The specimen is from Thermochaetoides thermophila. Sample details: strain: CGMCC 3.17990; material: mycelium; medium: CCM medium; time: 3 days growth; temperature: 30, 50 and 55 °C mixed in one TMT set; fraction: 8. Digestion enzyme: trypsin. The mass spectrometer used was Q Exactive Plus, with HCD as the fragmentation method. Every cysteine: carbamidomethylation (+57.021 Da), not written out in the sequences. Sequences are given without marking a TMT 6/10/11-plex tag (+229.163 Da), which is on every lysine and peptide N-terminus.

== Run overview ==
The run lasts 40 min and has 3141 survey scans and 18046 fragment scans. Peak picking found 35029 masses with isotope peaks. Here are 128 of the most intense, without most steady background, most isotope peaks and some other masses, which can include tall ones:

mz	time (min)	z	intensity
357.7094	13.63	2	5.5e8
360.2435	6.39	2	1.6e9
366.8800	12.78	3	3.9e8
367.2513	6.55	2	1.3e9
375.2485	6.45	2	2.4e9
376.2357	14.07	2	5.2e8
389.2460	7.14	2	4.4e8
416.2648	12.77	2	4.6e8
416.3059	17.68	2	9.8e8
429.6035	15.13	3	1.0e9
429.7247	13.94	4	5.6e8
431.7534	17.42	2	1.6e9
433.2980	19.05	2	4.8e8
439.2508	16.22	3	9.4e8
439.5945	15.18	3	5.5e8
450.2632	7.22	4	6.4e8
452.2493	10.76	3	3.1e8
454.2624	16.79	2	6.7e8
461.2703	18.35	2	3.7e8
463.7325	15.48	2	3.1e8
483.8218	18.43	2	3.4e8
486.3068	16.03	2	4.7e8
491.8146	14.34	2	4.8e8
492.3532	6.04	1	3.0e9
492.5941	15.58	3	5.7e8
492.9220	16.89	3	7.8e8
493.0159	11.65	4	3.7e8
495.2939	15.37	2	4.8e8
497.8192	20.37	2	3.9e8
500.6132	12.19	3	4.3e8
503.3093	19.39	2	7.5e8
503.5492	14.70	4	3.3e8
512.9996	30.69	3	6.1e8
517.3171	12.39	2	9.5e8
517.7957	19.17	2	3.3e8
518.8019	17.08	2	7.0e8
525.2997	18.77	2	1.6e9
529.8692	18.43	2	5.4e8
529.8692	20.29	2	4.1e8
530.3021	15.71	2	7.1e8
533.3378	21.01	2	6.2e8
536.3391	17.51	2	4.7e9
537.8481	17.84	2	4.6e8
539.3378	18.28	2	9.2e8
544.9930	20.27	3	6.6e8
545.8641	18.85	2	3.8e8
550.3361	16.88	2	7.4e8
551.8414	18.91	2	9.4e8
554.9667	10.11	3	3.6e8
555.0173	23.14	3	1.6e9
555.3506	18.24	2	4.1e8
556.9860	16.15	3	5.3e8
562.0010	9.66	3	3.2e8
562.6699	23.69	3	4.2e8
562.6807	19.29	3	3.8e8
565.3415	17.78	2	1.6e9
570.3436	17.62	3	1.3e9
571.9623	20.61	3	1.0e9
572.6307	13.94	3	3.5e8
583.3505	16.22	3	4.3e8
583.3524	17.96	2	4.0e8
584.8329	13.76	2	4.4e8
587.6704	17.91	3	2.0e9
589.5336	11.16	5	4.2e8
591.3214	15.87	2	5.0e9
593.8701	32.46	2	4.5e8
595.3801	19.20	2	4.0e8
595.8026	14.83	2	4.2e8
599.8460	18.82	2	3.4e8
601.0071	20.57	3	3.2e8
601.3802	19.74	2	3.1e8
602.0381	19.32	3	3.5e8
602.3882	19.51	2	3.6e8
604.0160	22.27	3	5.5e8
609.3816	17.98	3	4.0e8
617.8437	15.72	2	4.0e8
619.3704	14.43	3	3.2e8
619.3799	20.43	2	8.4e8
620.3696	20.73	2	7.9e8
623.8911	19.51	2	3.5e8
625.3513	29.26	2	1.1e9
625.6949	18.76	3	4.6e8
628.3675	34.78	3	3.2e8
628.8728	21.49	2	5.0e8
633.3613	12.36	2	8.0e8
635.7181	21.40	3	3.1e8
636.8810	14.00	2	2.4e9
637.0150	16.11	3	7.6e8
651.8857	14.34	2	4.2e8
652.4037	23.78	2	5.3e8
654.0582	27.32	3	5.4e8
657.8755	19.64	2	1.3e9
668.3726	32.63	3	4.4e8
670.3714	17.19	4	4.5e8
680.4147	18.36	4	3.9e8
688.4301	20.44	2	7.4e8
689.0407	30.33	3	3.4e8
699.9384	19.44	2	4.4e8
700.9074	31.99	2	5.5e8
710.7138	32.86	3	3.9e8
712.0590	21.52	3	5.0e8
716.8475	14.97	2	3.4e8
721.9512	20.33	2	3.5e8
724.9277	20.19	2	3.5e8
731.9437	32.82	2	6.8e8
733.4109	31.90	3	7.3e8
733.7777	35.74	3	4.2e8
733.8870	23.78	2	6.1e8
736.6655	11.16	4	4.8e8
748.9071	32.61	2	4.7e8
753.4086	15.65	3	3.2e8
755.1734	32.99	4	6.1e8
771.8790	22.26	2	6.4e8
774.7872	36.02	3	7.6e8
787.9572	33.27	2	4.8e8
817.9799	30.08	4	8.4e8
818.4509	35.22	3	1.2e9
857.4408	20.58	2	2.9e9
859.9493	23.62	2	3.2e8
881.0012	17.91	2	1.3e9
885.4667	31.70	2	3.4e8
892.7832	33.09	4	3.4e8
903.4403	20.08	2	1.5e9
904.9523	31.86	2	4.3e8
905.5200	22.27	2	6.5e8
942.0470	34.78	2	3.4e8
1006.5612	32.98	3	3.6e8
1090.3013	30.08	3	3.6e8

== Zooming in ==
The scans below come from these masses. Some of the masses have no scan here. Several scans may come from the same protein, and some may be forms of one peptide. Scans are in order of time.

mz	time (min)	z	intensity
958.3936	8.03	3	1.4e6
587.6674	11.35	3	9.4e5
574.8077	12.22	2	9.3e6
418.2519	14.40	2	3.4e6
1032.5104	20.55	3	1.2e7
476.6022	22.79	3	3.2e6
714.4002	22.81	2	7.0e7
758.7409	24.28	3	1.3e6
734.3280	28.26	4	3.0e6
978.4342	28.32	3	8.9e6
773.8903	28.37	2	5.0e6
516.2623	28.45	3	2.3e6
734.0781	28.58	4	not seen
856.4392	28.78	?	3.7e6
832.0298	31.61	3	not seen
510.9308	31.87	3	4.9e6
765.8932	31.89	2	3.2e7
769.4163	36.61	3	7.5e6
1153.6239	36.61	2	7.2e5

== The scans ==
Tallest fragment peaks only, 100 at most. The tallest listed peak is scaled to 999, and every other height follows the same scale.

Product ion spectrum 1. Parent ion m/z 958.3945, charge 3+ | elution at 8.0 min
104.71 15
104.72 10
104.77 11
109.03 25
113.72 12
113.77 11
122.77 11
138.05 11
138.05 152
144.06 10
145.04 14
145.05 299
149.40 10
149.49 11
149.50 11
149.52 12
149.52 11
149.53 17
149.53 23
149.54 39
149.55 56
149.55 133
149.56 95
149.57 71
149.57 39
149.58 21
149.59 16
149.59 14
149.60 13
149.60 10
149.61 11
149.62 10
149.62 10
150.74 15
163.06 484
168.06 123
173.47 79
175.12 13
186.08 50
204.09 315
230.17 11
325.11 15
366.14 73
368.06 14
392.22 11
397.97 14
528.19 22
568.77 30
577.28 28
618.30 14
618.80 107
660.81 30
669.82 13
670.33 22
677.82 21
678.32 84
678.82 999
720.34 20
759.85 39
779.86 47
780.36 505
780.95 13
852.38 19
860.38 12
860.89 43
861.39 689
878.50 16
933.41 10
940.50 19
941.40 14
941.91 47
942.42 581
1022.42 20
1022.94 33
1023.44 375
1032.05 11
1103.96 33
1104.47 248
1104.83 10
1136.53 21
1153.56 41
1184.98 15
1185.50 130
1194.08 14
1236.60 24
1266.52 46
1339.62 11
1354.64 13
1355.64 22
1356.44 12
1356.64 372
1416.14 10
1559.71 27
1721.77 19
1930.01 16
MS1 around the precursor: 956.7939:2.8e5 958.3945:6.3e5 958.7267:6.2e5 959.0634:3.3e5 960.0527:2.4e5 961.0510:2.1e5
Interpretation: unidentified

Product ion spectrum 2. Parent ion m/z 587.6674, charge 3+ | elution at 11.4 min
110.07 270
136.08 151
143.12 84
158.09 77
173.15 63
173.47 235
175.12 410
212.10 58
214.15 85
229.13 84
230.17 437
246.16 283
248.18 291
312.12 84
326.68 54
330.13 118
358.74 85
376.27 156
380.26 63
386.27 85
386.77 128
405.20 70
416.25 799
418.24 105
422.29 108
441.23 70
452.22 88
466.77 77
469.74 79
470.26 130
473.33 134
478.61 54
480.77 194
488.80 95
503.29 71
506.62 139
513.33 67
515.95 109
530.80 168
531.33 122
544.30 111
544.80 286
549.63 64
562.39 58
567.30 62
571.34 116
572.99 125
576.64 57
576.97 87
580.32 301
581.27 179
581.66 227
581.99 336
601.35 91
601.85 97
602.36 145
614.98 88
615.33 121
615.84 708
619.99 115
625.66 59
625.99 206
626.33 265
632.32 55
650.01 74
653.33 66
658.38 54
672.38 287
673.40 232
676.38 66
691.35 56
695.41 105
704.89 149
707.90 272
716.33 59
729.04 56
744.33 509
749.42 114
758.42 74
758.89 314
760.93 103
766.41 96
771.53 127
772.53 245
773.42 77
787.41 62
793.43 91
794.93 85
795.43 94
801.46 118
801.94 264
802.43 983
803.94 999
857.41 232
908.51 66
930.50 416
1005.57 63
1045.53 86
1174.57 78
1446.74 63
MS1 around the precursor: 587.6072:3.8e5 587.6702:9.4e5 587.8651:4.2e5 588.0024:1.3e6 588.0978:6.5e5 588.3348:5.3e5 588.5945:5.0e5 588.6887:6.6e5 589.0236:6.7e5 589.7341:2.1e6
Interpretation: KEDEQAAIATAR
How sure: 99%
Other contenders: nothing close
Fragment assignments: 158.09 = y1-17 | 175.12 = y1 | 229.13 = y2-17 | 230.17 = whole tag | 246.16 = y2 | 358.74 = b2^2+ | 416.25 = b3^2+ | 418.24 = y4 | 480.77 = b4^2+ | 531.33 = y5 | 544.80 = b5^2+ | 580.32 = b6^2+ | 581.66 = parent-18^3+ | 581.99 = parent-17^3+ | 602.36 = y6 | 615.84 = b7^2+ | 672.38 = b8^2+ | 673.40 = y7 | 707.90 = b9^2+ | 749.42 = b10-18^2+ | 758.42 = b10^2+ | 801.46 = y8 | 930.50 = y9 | 1045.53 = y10 | 1174.57 = y11

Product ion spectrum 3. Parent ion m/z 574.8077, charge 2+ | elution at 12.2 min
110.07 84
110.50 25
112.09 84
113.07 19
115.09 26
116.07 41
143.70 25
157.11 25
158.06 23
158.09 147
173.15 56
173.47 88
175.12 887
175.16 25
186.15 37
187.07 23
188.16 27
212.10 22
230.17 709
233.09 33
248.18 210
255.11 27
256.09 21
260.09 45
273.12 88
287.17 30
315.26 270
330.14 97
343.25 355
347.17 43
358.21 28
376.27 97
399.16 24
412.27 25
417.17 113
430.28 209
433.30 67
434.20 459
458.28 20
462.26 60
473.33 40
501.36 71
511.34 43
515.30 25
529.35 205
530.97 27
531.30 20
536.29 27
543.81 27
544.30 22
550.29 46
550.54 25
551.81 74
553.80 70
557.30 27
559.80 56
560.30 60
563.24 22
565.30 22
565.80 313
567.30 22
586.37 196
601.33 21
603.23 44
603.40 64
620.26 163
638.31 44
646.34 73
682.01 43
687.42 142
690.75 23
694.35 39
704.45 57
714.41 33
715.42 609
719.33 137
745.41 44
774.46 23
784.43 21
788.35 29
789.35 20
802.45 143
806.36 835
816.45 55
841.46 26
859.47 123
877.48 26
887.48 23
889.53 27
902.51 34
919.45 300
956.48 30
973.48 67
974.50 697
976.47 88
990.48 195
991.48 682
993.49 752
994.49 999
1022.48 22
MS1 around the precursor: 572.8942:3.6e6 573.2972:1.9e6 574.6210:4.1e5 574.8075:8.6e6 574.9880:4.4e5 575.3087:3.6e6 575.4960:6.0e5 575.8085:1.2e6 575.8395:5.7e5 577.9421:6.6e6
Interpretation: ISVGESGDR
How sure: 99%
Other contenders: nothing close
Fragment assignments: 112.09 = imm(R-17) | 157.11 = y1-18 | 158.09 = y1-17 | 175.12 = y1 | 187.07 = internal GE | 230.17 = whole tag | 260.09 = internal SGD | 273.12 = y2-17 | 315.26 = a1 | 330.14 = y3-17 | 343.25 = b1 | 347.17 = y3 | 412.27 = b2-18 | 417.17 = y4-17 | 430.28 = b2 | 434.20 = y4 | 501.36 = a3 | 511.34 = b3-18 | 529.35 = b3 | 563.24 = y5 | 565.80 = parent-18^2+ | 586.37 = b4 | 603.23 = y6-17 | 620.26 = y6 | 687.42 = a5 | 715.42 = b5 | 719.33 = y7 | 774.46 = a6 | 784.43 = b6-18 | 788.35 = y8-18 | 802.45 = b6 | 806.36 = y8 | 841.46 = b7-18 | 859.47 = b7 | 956.48 = b8-18 | 974.50 = b8

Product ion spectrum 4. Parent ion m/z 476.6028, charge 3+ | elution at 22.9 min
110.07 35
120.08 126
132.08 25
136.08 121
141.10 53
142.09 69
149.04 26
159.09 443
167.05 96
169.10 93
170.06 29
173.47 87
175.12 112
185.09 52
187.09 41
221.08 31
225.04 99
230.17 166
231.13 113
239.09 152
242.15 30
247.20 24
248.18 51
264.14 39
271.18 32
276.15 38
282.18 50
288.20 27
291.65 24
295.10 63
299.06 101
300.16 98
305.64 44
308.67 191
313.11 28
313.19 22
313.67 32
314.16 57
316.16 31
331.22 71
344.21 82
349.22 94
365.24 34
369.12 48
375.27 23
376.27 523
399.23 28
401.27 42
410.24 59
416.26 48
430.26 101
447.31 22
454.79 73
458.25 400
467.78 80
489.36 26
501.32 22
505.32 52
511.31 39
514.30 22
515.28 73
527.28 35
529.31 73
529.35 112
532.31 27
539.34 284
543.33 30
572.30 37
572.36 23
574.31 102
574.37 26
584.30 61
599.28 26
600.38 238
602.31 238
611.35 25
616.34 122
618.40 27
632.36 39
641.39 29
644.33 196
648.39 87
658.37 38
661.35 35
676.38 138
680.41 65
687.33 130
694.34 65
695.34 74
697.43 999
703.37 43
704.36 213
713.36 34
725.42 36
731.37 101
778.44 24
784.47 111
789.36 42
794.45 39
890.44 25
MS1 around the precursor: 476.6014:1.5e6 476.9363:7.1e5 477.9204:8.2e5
Interpretation: NNWSPALQIR
How sure: 99%
Other contenders: nothing close
Fragment assignments: 159.09 = imm(W) | 175.12 = y1 | 230.17 = whole tag | 271.18 = y2-17 | 282.18 = internal PAL | 288.20 = y2 | 313.19 = internal ALQ | 344.21 = b1 | 349.22 = y6^2+ | 399.23 = y3-17 | 410.24 = internal PALQ | 416.26 = y3 | 430.26 = a2 | 458.25 = b2 | 529.35 = y4 | 600.38 = y5 | 616.34 = a3 | 644.33 = b3 | 680.41 = y6-17 | 697.43 = y6 | 703.37 = a4 | 713.36 = b4-18 | 731.37 = b4 | 784.47 = y7

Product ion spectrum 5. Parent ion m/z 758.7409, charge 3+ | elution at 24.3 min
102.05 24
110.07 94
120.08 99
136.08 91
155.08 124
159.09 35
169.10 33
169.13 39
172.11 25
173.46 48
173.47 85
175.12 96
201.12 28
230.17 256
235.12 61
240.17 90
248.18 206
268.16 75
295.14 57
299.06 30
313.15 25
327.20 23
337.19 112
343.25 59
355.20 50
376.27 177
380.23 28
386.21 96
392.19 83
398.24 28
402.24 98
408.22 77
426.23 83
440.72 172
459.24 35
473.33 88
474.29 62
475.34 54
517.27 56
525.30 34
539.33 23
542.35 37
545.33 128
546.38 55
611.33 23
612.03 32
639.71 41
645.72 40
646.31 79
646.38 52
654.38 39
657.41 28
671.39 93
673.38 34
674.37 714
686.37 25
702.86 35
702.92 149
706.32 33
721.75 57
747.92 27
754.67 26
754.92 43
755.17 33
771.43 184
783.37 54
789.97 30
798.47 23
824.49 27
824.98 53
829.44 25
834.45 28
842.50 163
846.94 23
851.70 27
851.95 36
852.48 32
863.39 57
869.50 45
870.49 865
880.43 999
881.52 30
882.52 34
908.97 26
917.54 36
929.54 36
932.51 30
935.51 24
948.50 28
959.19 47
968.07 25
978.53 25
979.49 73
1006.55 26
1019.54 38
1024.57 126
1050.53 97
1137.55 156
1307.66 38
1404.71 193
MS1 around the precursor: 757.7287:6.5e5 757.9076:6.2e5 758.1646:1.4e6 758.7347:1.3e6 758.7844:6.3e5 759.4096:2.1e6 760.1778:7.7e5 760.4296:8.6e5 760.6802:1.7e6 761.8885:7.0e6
Interpretation: LMAEPVPGISAVPHEDNLR
How sure: 99%
Other contenders: nothing close
Fragment assignments: 102.05 = imm(E) | 110.07 = imm(H) | 155.08 = internal PG | 175.12 = y1 | 201.12 = internal IS | 230.17 = whole tag | 235.12 = internal PH | 268.16 = internal PGI | 343.25 = b1 | 355.20 = internal PGIS | 392.19 = y6^2+ | 402.24 = y3 | 426.23 = internal PGISA | 440.72 = y7^2+ | 474.29 = b2 | 517.27 = y4 | 525.30 = internal PGISAV | 545.33 = b3 | 646.31 = y5 | 646.38 = a4 | 674.37 = b4 | 702.86 = y13^2+ | 706.32 = internal PHEDNL | 771.43 = b5 | 783.37 = y6 | 842.50 = a6 | 852.48 = b6-18 | 863.39 = y7-17 | 870.49 = b6 | 880.43 = y7 | 979.49 = y8 | 1006.55 = b8-18 | 1024.57 = b8 | 1050.53 = y9 | 1137.55 = y10 | 1307.66 = y12 | 1404.71 = y13

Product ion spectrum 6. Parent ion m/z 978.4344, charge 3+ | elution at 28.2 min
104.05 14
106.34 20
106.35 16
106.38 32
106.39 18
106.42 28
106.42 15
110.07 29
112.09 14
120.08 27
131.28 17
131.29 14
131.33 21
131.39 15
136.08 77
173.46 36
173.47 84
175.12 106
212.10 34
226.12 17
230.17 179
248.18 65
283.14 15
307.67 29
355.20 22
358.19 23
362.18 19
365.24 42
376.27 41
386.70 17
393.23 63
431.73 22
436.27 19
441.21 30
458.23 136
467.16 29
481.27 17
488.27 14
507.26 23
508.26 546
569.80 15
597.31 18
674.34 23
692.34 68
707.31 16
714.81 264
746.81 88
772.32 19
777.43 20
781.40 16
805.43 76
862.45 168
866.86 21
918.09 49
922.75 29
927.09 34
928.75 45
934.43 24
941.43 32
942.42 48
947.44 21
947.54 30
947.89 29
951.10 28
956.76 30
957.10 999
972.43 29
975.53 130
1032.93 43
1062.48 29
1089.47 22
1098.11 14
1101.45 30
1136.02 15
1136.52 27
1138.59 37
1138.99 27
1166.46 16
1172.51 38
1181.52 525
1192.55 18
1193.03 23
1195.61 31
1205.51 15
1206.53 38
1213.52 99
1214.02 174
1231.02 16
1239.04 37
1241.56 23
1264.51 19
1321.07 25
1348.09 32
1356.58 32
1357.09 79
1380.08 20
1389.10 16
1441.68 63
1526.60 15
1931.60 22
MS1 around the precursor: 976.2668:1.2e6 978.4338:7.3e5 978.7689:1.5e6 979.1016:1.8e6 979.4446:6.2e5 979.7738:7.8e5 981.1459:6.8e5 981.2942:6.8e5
Interpretation: YDPSIGIYGMDFYCCM(ox)TRPGER
How sure: 99%
Other contenders: nothing close
Fragment assignments: 104.05 = imm(M) | 112.09 = imm(R-17) | 120.08 = imm(F) | 136.08 = imm(Y) | 175.12 = y1 | 230.17 = whole tag | 307.67 = y5^2+ | 355.20 = internal PSIG | 358.19 = y6^2+ | 365.24 = a1 | 393.23 = b1 | 441.21 = y4-17 | 458.23 = y4 | 467.16 = internal YGMD | 508.26 = b2 | 597.31 = y5-17 | 674.34 = b4-18 | 692.34 = b4 | 714.81 = y11-64^2+ | 746.81 = y11^2+ | 777.43 = a5 | 805.43 = b5 | 862.45 = b6 | 947.54 = a7 | 957.10 = parent-64^3+ | 972.43 = parent-18^3+ | 975.53 = b7 | 1138.59 = b8 | 1181.52 = y20-64^2+ | 1195.61 = b9 | 1213.52 = y20^2+ | 1214.02 = y20^2+ M+1 | 1380.08 = b21^2+ | 1441.68 = b11

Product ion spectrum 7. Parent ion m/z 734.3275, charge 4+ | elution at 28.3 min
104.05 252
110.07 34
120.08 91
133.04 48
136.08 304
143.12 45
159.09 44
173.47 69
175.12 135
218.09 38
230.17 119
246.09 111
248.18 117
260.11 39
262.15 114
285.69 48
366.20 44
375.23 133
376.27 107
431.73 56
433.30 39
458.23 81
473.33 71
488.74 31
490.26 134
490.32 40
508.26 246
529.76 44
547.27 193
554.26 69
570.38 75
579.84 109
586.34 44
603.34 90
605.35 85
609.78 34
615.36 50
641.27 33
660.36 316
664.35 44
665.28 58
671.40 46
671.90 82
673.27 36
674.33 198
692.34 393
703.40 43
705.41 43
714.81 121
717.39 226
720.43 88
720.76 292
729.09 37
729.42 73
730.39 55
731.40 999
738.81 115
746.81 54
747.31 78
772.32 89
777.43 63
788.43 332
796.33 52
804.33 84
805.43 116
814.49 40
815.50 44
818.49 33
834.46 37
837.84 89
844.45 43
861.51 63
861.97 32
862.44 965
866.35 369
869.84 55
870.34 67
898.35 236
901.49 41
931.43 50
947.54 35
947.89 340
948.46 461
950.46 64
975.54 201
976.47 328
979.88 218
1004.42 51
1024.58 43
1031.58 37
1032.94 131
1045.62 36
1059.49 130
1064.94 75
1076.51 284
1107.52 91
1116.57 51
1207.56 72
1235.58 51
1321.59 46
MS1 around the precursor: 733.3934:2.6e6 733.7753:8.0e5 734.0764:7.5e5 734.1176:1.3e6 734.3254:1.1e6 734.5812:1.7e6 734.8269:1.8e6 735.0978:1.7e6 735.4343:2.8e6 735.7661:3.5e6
Interpretation: YDPSIGIYGM(ox)DFYCCMTRPGER isolated at M+1
How sure: 55%
Other contenders: YDPSIGIYGMDFYCCM(ox)TRPGER isolated at M+1, 45%
These differ only in where the modification sits.
Fragment assignments (top candidate): 104.05 = imm(M) | 120.08 = imm(F) | 133.04 = imm(C(cam)) | 136.08 = imm(Y) | 175.12 = y1 | 230.17 = whole tag | 458.23 = y4 | 508.26 = b2 | 664.35 = a4 | 665.28 = y10^2+ | 674.33 = b4-18 | 692.34 = b4 | 738.81 = y11^2+ | 777.43 = a5 | 796.33 = y12^2+ | 805.43 = b5 | 837.84 = y13-64^2+ | 844.45 = b6-18 | 862.44 = b6 | 866.35 = y14-64^2+ | 869.84 = y13^2+ | 870.34 = y13^2+ M+1 | 898.35 = y14^2+ | 947.54 = a7 | 947.89 = y15-64^2+ | 975.54 = b7 | 979.88 = y15^2+ | 1032.94 = y17-64^2+ | 1064.94 = y17^2+

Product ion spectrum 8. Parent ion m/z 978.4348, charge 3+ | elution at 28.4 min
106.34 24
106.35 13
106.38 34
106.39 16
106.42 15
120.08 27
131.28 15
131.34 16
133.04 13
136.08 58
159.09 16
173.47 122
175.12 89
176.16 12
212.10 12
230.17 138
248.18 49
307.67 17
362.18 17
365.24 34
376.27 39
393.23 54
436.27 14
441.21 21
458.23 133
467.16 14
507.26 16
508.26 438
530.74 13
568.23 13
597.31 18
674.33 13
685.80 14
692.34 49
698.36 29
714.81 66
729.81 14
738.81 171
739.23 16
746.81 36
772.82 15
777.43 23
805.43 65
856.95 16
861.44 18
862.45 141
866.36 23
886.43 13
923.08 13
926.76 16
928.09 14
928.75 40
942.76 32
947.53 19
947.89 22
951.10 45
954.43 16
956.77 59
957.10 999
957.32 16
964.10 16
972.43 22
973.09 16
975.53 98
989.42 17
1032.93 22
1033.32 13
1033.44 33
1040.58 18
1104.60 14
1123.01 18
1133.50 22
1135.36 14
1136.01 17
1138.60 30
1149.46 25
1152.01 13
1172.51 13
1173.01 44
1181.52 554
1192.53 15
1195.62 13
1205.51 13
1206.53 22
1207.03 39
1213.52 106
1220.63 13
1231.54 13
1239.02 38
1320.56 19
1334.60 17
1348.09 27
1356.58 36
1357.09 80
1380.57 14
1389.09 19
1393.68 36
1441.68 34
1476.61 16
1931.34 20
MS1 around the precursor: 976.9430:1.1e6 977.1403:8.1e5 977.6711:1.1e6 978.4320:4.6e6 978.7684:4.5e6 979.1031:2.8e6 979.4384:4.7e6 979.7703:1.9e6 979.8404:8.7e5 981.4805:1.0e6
Same precursor as scan 6 and at about the same time. A modification may sit on another residue here, which would move the fragments between the two sites. The peaks in common include scan 6's b6, b7, b8, b9, y1, y4, y5^2+ and y20^2+.
Interpretation: YDPSIGIYGM(ox)DFYCCMTRPGER
How sure: 99%
Other contenders: nothing close
Fragment assignments: 120.08 = imm(F) | 133.04 = imm(C(cam)) | 136.08 = imm(Y) | 175.12 = y1 | 230.17 = whole tag | 307.67 = y5^2+ | 365.24 = a1 | 393.23 = b1 | 441.21 = y4-17 | 458.23 = y4 | 467.16 = internal GM(ox)DF | 508.26 = b2 | 597.31 = y5-17 | 674.33 = b4-18 | 692.34 = b4 | 698.36 = y6-17 | 729.81 = y11-18^2+ | 738.81 = y11^2+ | 777.43 = a5 | 805.43 = b5 | 862.45 = b6 | 947.53 = a7 | 957.10 = parent-64^3+ | 972.43 = parent-18^3+ | 975.53 = b7 | 989.42 = y8-17 | 1138.60 = b8 | 1149.46 = y9-17 | 1181.52 = y20-64^2+ | 1195.62 = b9 | 1213.52 = y20^2+ | 1393.68 = b11-64 | 1476.61 = y11

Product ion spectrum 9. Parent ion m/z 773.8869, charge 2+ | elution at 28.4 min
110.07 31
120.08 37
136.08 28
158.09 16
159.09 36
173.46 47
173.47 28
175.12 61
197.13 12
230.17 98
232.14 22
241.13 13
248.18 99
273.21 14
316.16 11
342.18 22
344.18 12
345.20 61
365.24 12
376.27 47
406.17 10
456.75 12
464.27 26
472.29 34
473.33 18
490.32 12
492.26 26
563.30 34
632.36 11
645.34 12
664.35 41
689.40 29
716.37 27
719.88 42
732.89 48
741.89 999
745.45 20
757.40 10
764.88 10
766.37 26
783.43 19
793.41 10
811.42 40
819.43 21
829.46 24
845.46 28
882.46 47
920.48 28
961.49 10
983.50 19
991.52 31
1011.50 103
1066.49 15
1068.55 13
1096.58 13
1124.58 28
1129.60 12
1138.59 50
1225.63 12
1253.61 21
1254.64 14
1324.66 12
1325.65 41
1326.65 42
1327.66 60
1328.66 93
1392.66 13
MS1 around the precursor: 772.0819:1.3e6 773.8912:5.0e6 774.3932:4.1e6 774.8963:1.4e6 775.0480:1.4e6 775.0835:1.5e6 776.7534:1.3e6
Interpretation: DFATFAEITM(ox)R
How sure: 99%
Other contenders: nothing close
Fragment assignments: 120.08 = imm(F) | 158.09 = y1-17 | 175.12 = y1 | 230.17 = whole tag | 345.20 = b1 | 406.17 = y3-17 | 464.27 = a2 | 472.29 = y4-64 | 492.26 = b2 | 563.30 = b3 | 664.35 = b4 | 741.89 = parent-64^2+ | 764.88 = parent-18^2+ | 783.43 = a5 | 793.41 = b5-18 | 811.42 = b5 | 819.43 = y7-64 | 882.46 = b6 | 920.48 = y8-64 | 983.50 = a7 | 991.52 = y9-64 | 1011.50 = b7 | 1124.58 = b8 | 1138.59 = y10-64 | 1225.63 = b9

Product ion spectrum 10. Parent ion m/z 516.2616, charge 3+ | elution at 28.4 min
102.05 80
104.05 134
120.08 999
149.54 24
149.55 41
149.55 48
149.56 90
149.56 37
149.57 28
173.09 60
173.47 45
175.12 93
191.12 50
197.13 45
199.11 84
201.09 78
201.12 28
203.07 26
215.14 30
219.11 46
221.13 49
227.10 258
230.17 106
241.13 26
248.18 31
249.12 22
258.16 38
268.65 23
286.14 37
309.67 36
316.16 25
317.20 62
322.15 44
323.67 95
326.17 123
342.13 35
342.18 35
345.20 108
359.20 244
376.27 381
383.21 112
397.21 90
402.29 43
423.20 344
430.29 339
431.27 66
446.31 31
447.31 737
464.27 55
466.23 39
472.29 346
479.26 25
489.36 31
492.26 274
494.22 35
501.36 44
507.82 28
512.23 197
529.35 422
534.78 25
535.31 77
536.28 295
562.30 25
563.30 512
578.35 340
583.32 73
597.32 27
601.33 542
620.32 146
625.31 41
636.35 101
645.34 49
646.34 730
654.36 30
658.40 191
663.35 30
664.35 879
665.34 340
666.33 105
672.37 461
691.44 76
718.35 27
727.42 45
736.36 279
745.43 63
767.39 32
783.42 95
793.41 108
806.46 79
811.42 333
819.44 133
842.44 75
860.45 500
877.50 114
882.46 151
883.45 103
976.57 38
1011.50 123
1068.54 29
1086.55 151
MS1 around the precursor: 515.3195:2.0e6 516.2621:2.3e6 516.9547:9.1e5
The same neutral mass as scan 9, at another charge and at about the same time. Shared peaks include that scan's b1, b2, b3, b4, b5, b6, b7 and y1.
Interpretation: DFATFAEITM(ox)R
How sure: 99%
Other contenders: nothing close
Fragment assignments: 102.05 = imm(E) | 104.05 = imm(M) | 120.08 = imm(F) | 173.09 = internal AT | 175.12 = y1 | 191.12 = internal FA-28 | 197.13 = internal IT-18 | 201.09 = internal AE | 215.14 = internal IT | 219.11 = internal FA | 221.13 = internal TF-28 | 230.17 = whole tag | 249.12 = internal TF | 258.16 = y2-64 | 268.65 = y4^2+ | 317.20 = a1 | 322.15 = y2 | 345.20 = b1 | 359.20 = y3-64 | 423.20 = y3 | 464.27 = a2 | 472.29 = y4-64 | 492.26 = b2 | 535.31 = a3 | 536.28 = y4 | 563.30 = b3 | 601.33 = y5-64 | 636.35 = a4 | 646.34 = b4-18 | 664.35 = b4 | 672.37 = y6-64 | 718.35 = y6-18 | 736.36 = y6 | 783.42 = a5 | 793.41 = b5-18 | 811.42 = b5 | 819.44 = y7-64 | 882.46 = b6 | 1011.50 = b7
Another precursor seems to contribute: SLVESDPEVADIMAK [z=4] - 376.27 = y1 | 430.29 = b2 | 447.31 = y2 | 529.35 = b3 | 578.35 = y3 | 658.40 = b4 | 691.44 = y4 | 745.43 = b5 | 806.46 = y5 | 860.45 = b6 | 877.50 = y6 | 976.57 = y7 | 1086.55 = b8

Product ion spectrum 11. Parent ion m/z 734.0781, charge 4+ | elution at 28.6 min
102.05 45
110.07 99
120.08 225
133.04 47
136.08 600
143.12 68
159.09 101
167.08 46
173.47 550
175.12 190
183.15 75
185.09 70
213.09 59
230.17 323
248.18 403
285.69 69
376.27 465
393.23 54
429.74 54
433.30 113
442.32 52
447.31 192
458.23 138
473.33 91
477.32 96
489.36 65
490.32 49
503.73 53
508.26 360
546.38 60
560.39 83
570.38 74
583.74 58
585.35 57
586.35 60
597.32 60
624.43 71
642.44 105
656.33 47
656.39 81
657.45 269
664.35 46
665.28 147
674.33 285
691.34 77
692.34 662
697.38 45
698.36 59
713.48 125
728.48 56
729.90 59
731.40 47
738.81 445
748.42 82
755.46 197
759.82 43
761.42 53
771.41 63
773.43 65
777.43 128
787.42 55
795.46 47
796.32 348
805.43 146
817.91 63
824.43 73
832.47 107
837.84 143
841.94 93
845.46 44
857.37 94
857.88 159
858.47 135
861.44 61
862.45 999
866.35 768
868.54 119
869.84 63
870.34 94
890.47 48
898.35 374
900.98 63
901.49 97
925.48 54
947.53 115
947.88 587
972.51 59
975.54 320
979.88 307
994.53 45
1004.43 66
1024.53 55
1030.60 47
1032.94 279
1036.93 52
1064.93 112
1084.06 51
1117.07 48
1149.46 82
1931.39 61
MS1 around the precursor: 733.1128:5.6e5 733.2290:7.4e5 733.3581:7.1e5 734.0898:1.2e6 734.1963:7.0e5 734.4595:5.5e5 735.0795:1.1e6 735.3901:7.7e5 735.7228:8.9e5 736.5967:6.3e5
Same neutral mass as scan 8, in a different charge state and at about the same time. The peaks in common include scan 8's b2, b4, b5, b6, b7, y1, y4 and y11^2+.
Interpretation: YDPSIGIYGM(ox)DFYCCMTRPGER
How sure: 99%
Other contenders: nothing close
Fragment assignments: 102.05 = imm(E) | 120.08 = imm(F) | 133.04 = imm(C(cam)) | 136.08 = imm(Y) | 167.08 = internal PS-18 | 175.12 = y1 | 185.09 = internal PS | 213.09 = internal DP | 230.17 = whole tag | 393.23 = b1 | 458.23 = y4 | 503.73 = y8^2+ | 508.26 = b2 | 583.74 = y9^2+ | 664.35 = a4 | 665.28 = y10^2+ | 674.33 = b4-18 | 692.34 = b4 | 697.38 = y6-18 | 698.36 = y6-17 | 738.81 = y11^2+ | 777.43 = a5 | 787.42 = b5-18 | 796.32 = y12^2+ | 805.43 = b5 | 837.84 = y13-64^2+ | 862.45 = b6 | 866.35 = y14-64^2+ | 869.84 = y13^2+ | 870.34 = y13^2+ M+1 | 898.35 = y14^2+ | 947.88 = y15-64^2+ | 975.54 = b7 | 979.88 = y15^2+ | 1032.94 = y17-64^2+ | 1064.93 = y17^2+ | 1149.46 = y9-17

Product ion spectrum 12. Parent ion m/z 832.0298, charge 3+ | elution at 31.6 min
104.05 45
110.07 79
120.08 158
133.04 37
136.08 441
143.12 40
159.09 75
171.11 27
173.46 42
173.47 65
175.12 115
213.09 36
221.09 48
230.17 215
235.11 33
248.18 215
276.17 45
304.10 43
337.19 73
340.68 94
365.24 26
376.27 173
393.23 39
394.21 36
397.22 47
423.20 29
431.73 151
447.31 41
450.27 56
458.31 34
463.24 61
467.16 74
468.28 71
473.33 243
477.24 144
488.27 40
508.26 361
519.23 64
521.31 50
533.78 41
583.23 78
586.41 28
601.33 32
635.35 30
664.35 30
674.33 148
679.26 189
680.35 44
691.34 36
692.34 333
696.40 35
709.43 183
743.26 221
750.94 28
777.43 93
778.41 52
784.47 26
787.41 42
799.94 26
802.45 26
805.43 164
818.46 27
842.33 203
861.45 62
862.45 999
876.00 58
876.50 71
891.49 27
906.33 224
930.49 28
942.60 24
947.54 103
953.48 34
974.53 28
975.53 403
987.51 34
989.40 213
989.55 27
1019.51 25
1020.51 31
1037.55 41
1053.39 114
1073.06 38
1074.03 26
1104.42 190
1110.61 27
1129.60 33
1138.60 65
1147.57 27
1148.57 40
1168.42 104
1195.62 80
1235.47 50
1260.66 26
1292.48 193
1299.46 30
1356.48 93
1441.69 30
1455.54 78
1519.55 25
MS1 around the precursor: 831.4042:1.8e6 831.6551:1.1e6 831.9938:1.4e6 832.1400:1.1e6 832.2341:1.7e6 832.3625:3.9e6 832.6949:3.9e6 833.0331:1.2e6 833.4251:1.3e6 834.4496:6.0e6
Against scan 6, this peptide measures about 439.21 Da lighter. The peaks in common include that scan's b4, b5, b6, b7, b8, b9, b11 and y1.
Interpretation: YDPSIGIYGMDFYCCM(ox)TR
How sure: 99%
Other contenders: nothing close
Fragment assignments: 104.05 = imm(M) | 120.08 = imm(F) | 133.04 = imm(C(cam)) | 136.08 = imm(Y) | 143.12 = internal IG-28 | 171.11 = internal IG | 175.12 = y1 | 213.09 = internal DP | 221.09 = internal YG | 230.17 = whole tag | 276.17 = y2 | 304.10 = internal GMD | 365.24 = a1 | 393.23 = b1 | 423.20 = y3 | 467.16 = internal YGMD | 508.26 = b2 | 519.23 = y4-64 | 583.23 = y4 | 664.35 = a4 | 674.33 = b4-18 | 679.26 = y5-64 | 692.34 = b4 | 743.26 = y5 | 777.43 = a5 | 787.41 = b5-18 | 805.43 = b5 | 842.33 = y6-64 | 862.45 = b6 | 906.33 = y6 | 947.54 = a7 | 975.53 = b7 | 989.40 = y7-64 | 1053.39 = y7 | 1104.42 = y8-64 | 1110.61 = a8 | 1138.60 = b8 | 1168.42 = y8 | 1195.62 = b9 | 1235.47 = y9-64 | 1292.48 = y10-64 | 1299.46 = y9 | 1356.48 = y10 | 1441.69 = b11 | 1455.54 = y11-64 | 1519.55 = y11

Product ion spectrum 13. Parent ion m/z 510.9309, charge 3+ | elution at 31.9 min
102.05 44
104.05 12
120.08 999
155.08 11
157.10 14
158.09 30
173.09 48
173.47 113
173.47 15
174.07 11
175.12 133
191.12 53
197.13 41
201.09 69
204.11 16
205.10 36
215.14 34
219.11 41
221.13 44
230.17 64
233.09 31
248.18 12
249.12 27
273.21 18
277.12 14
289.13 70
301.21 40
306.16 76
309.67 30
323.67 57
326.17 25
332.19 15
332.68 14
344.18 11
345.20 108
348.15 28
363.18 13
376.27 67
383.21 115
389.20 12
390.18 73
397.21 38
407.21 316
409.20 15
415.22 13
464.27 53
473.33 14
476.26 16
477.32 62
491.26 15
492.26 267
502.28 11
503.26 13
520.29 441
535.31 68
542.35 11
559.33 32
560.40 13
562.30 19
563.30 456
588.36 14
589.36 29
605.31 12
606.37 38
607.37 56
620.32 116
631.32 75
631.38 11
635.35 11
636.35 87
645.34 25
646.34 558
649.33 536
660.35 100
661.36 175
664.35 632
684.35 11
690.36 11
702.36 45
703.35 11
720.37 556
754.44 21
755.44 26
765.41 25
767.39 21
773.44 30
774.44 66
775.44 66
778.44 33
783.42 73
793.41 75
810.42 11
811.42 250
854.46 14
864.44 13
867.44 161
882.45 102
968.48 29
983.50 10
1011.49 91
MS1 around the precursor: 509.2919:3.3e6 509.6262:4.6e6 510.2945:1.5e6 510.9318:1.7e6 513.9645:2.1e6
Relative to scan 9, this peptide measures about 15.99 Da lighter. The peaks in common include scan 9's b1, b2, b3, b4, b5, b6, b7 and y1.
Interpretation: DFATFAEITMR
How sure: 99%
Other contenders: nothing close
Fragment assignments: 102.05 = imm(E) | 104.05 = imm(M) | 120.08 = imm(F) | 155.08 = internal AT-18 | 158.09 = y1-17 | 173.09 = internal AT | 175.12 = y1 | 191.12 = internal FA-28 | 197.13 = internal IT-18 | 201.09 = internal AE | 204.11 = y3^2+ | 205.10 = internal TM-28 | 215.14 = internal IT | 219.11 = internal FA | 221.13 = internal TF-28 | 230.17 = whole tag | 233.09 = internal TM | 249.12 = internal TF | 289.13 = y2-17 | 306.16 = y2 | 326.17 = internal EIT-18 | 344.18 = internal EIT | 345.20 = b1 | 348.15 = internal FAE | 389.20 = y3-18 | 390.18 = y3-17 | 407.21 = y3 | 415.22 = internal AEIT | 464.27 = a2 | 492.26 = b2 | 502.28 = y4-18 | 503.26 = y4-17 | 520.29 = y4 | 535.31 = a3 | 563.30 = b3 | 631.32 = y5-18 | 636.35 = a4 | 646.34 = b4-18 | 649.33 = y5 | 664.35 = b4 | 702.36 = y6-18 | 720.37 = y6 | 783.42 = a5 | 793.41 = b5-18 | 811.42 = b5 | 854.46 = a6 | 864.44 = b6-18 | 867.44 = y7 | 882.45 = b6 | 968.48 = y8 | 983.50 = a7 | 1011.49 = b7

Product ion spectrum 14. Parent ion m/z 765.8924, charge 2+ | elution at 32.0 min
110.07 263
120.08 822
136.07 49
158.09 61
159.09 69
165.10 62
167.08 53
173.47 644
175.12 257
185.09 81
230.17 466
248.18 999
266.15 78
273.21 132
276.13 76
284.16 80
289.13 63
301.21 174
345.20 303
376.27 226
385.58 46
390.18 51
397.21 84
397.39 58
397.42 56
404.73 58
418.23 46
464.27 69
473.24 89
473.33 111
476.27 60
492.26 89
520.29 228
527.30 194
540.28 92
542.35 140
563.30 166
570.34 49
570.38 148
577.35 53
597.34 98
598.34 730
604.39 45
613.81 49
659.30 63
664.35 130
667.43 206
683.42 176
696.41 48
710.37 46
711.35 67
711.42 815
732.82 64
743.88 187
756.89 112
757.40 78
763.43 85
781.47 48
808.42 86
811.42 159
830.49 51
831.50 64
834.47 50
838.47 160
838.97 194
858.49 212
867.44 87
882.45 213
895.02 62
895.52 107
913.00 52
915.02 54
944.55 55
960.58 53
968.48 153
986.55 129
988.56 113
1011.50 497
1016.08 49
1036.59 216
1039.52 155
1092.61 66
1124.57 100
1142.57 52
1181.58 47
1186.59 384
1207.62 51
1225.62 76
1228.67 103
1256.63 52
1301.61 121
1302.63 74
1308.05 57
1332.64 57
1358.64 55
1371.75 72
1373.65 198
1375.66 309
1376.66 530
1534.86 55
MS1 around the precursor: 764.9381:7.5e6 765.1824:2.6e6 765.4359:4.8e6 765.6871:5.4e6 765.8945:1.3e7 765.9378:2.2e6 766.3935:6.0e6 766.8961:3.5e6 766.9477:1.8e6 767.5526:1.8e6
The same neutral mass as scan 13, in a different charge state and at about the same time. Shared peaks include that scan's b4, b5, b6, b7, y1, y4, y7 and y8.
Interpretation: DFATFAEITMR
How sure: 99%
Other contenders: nothing close
Fragment assignments: 120.08 = imm(F) | 158.09 = y1-17 | 175.12 = y1 | 230.17 = whole tag | 289.13 = y2-17 | 345.20 = b1 | 390.18 = y3-17 | 464.27 = a2 | 492.26 = b2 | 520.29 = y4 | 563.30 = b3 | 664.35 = b4 | 756.89 = parent-18^2+ | 811.42 = b5 | 867.44 = y7 | 882.45 = b6 | 968.48 = y8 | 1011.50 = b7 | 1039.52 = y9 | 1124.57 = b8 | 1186.59 = y10 | 1207.62 = b9-18 | 1225.62 = b9
Another precursor seems to contribute: IAQHEAAEWFAQEIHVWNPPPK [z=4] - 376.27 = y1 | 473.33 = y2 | 542.35 = b3 | 570.38 = y3 | 667.43 = y4 | 781.47 = y5

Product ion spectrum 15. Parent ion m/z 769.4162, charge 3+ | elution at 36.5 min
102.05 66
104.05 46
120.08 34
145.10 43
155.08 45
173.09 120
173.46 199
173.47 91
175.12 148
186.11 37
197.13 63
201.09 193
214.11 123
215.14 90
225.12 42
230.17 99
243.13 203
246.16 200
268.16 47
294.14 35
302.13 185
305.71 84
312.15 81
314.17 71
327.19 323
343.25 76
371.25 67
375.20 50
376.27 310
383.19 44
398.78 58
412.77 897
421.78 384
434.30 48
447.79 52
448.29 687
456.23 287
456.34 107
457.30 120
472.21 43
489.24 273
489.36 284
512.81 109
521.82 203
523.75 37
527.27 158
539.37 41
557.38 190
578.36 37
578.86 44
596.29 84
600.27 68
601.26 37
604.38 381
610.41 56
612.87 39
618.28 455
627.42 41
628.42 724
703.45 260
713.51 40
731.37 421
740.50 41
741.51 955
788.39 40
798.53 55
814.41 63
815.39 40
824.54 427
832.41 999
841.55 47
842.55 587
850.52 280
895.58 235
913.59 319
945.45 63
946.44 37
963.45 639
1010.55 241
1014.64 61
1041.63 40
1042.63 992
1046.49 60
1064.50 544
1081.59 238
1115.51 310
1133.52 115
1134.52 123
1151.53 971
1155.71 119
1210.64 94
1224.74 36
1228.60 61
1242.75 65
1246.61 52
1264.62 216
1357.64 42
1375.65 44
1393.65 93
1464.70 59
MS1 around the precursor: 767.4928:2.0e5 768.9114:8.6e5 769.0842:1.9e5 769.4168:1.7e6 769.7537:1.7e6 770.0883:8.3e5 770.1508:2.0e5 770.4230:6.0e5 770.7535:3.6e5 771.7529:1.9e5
Interpretation: IITALTAELSTMTIENEAR
How sure: 99%
Other contenders: nothing close
Fragment assignments: 102.05 = imm(E) | 104.05 = imm(M) | 145.10 = internal TA-28 | 155.08 = internal TA-18 | 173.09 = internal TA | 175.12 = y1 | 197.13 = internal IT-18 | 201.09 = internal AE | 215.14 = internal IT | 225.12 = internal EL-18 | 230.17 = whole tag | 243.13 = internal EL | 246.16 = y2 | 302.13 = internal TAE | 314.17 = internal AEL | 343.25 = b1 | 375.20 = y3 | 456.34 = b2 | 472.21 = y4-17 | 489.24 = y4 | 523.75 = y9-18^2+ | 539.37 = b3-18 | 557.38 = b3 | 600.27 = y5-18 | 601.26 = y5-17 | 610.41 = b4-18 | 618.28 = y5 | 628.42 = b4 | 713.51 = a5 | 731.37 = y6 | 741.51 = b5 | 814.41 = y7-18 | 815.39 = y7-17 | 824.54 = b6-18 | 832.41 = y7 | 842.55 = b6 | 895.58 = b7-18 | 913.59 = b7 | 945.45 = y8-18 | 963.45 = y8 | 1014.64 = a8 | 1042.63 = b8 | 1046.49 = y9-18 | 1064.50 = y9 | 1133.52 = y10-18 | 1134.52 = y10-18 M+1 | 1151.53 = y10 | 1155.71 = b9 | 1224.74 = b10-18 | 1242.75 = b10 | 1246.61 = y11-18 | 1264.62 = y11 | 1375.65 = y12-18 | 1393.65 = y12 | 1464.70 = y13

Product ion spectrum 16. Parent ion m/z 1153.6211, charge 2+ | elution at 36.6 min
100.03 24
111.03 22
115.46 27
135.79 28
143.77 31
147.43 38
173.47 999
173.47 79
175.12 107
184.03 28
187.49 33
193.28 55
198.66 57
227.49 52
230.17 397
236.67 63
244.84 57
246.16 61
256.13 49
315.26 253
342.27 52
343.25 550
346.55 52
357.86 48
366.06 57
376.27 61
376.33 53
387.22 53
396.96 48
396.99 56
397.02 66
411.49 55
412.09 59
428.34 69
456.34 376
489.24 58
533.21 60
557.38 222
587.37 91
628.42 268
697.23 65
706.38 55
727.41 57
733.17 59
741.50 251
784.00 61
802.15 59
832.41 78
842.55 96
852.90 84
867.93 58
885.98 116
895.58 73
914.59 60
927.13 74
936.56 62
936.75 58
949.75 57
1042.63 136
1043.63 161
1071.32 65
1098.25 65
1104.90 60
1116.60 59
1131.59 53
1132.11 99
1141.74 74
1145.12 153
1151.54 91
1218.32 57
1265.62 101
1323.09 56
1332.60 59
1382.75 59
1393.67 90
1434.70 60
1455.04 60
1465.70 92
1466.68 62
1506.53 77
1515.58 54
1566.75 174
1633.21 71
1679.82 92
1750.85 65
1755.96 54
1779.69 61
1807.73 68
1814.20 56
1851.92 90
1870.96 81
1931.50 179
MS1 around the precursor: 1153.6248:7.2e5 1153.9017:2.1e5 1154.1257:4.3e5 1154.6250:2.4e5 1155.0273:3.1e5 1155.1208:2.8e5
Same neutral mass as scan 15, in a different charge state and at about the same time. Shared peaks include scan 15's b6, b8, y1, y2, y4, y7, y10 and y12.
Interpretation: IITALTAELSTMTIENEAR
How sure: 99%
Other contenders: nothing close
Fragment assignments: 175.12 = y1 | 230.17 = whole tag | 246.16 = y2 | 315.26 = a1 | 343.25 = b1 | 387.22 = internal TALT | 428.34 = a2 | 456.34 = b2 | 489.24 = y4 | 557.38 = b3 | 628.42 = b4 | 741.50 = b5 | 832.41 = y7 | 842.55 = b6 | 895.58 = b7-18 | 1042.63 = b8 | 1043.63 = b8 M+1 | 1145.12 = parent-17^2+ | 1151.54 = y10 | 1393.67 = y12

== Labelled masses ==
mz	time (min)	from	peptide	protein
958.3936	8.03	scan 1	no label	-
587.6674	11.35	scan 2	KEDEQAAIATAR	E2 ubiquitin-conjugating enzyme (G0S1E1)
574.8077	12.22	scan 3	ISVGESGDR	HT_0072970
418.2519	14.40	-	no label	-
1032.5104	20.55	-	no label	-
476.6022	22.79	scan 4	NNWSPALQIR	E2 ubiquitin-conjugating enzyme (G0S1E1)
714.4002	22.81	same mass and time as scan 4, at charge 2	NNWSPALQIR	E2 ubiquitin-conjugating enzyme (G0S1E1)
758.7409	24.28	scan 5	LMAEPVPGISAVPHEDNLR	E2 ubiquitin-conjugating enzyme (G0S1E1)
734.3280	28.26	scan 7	YDPSIGIYGM(ox)DFYCCMTRPGER isolated at M+1 (site uncertain)	HT_0072970
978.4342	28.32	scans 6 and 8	YDPSIGIYGM(ox)DFYCCMTRPGER	HT_0072970
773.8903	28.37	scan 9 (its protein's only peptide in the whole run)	DFATFAEITM(ox)R	Diphosphomevalonate decarboxylase (G0S3G3) (rests on one peptide)
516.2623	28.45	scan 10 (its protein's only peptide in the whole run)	DFATFAEITM(ox)R	Diphosphomevalonate decarboxylase (G0S3G3) (rests on one peptide)
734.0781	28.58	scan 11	YDPSIGIYGM(ox)DFYCCMTRPGER	HT_0072970
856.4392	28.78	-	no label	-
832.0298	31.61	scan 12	YDPSIGIYGMDFYCCM(ox)TR	HT_0072970
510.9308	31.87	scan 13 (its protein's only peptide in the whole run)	DFATFAEITMR	Diphosphomevalonate decarboxylase (G0S3G3) (rests on one peptide)
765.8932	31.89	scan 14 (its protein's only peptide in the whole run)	DFATFAEITMR	Diphosphomevalonate decarboxylase (G0S3G3) (rests on one peptide)
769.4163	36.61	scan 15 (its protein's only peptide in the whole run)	IITALTAELSTMTIENEAR	Ribosomal protein s13-like protein (G0S836) (rests on one peptide)
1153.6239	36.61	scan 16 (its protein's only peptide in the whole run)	IITALTAELSTMTIENEAR	Ribosomal protein s13-like protein (G0S836) (rests on one peptide)

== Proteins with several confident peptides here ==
- Scans 2, 4 and 5: 3 peptides of E2 ubiquitin-conjugating enzyme (CTHT_0013270, G0S1E1, Chaetomium thermophilum). These scans cover residues 16-34, 94-103 and 131-142 of its 153 residues.
- Scans 3, 6, 7, 8, 11 and 12: 3 peptides of Large ribosomal subunit protein uL5 (HT_0072970, G0SHQ2, Chaetomium thermophilum). These scans cover residues 22-30 and 117-138 of its 173 residues.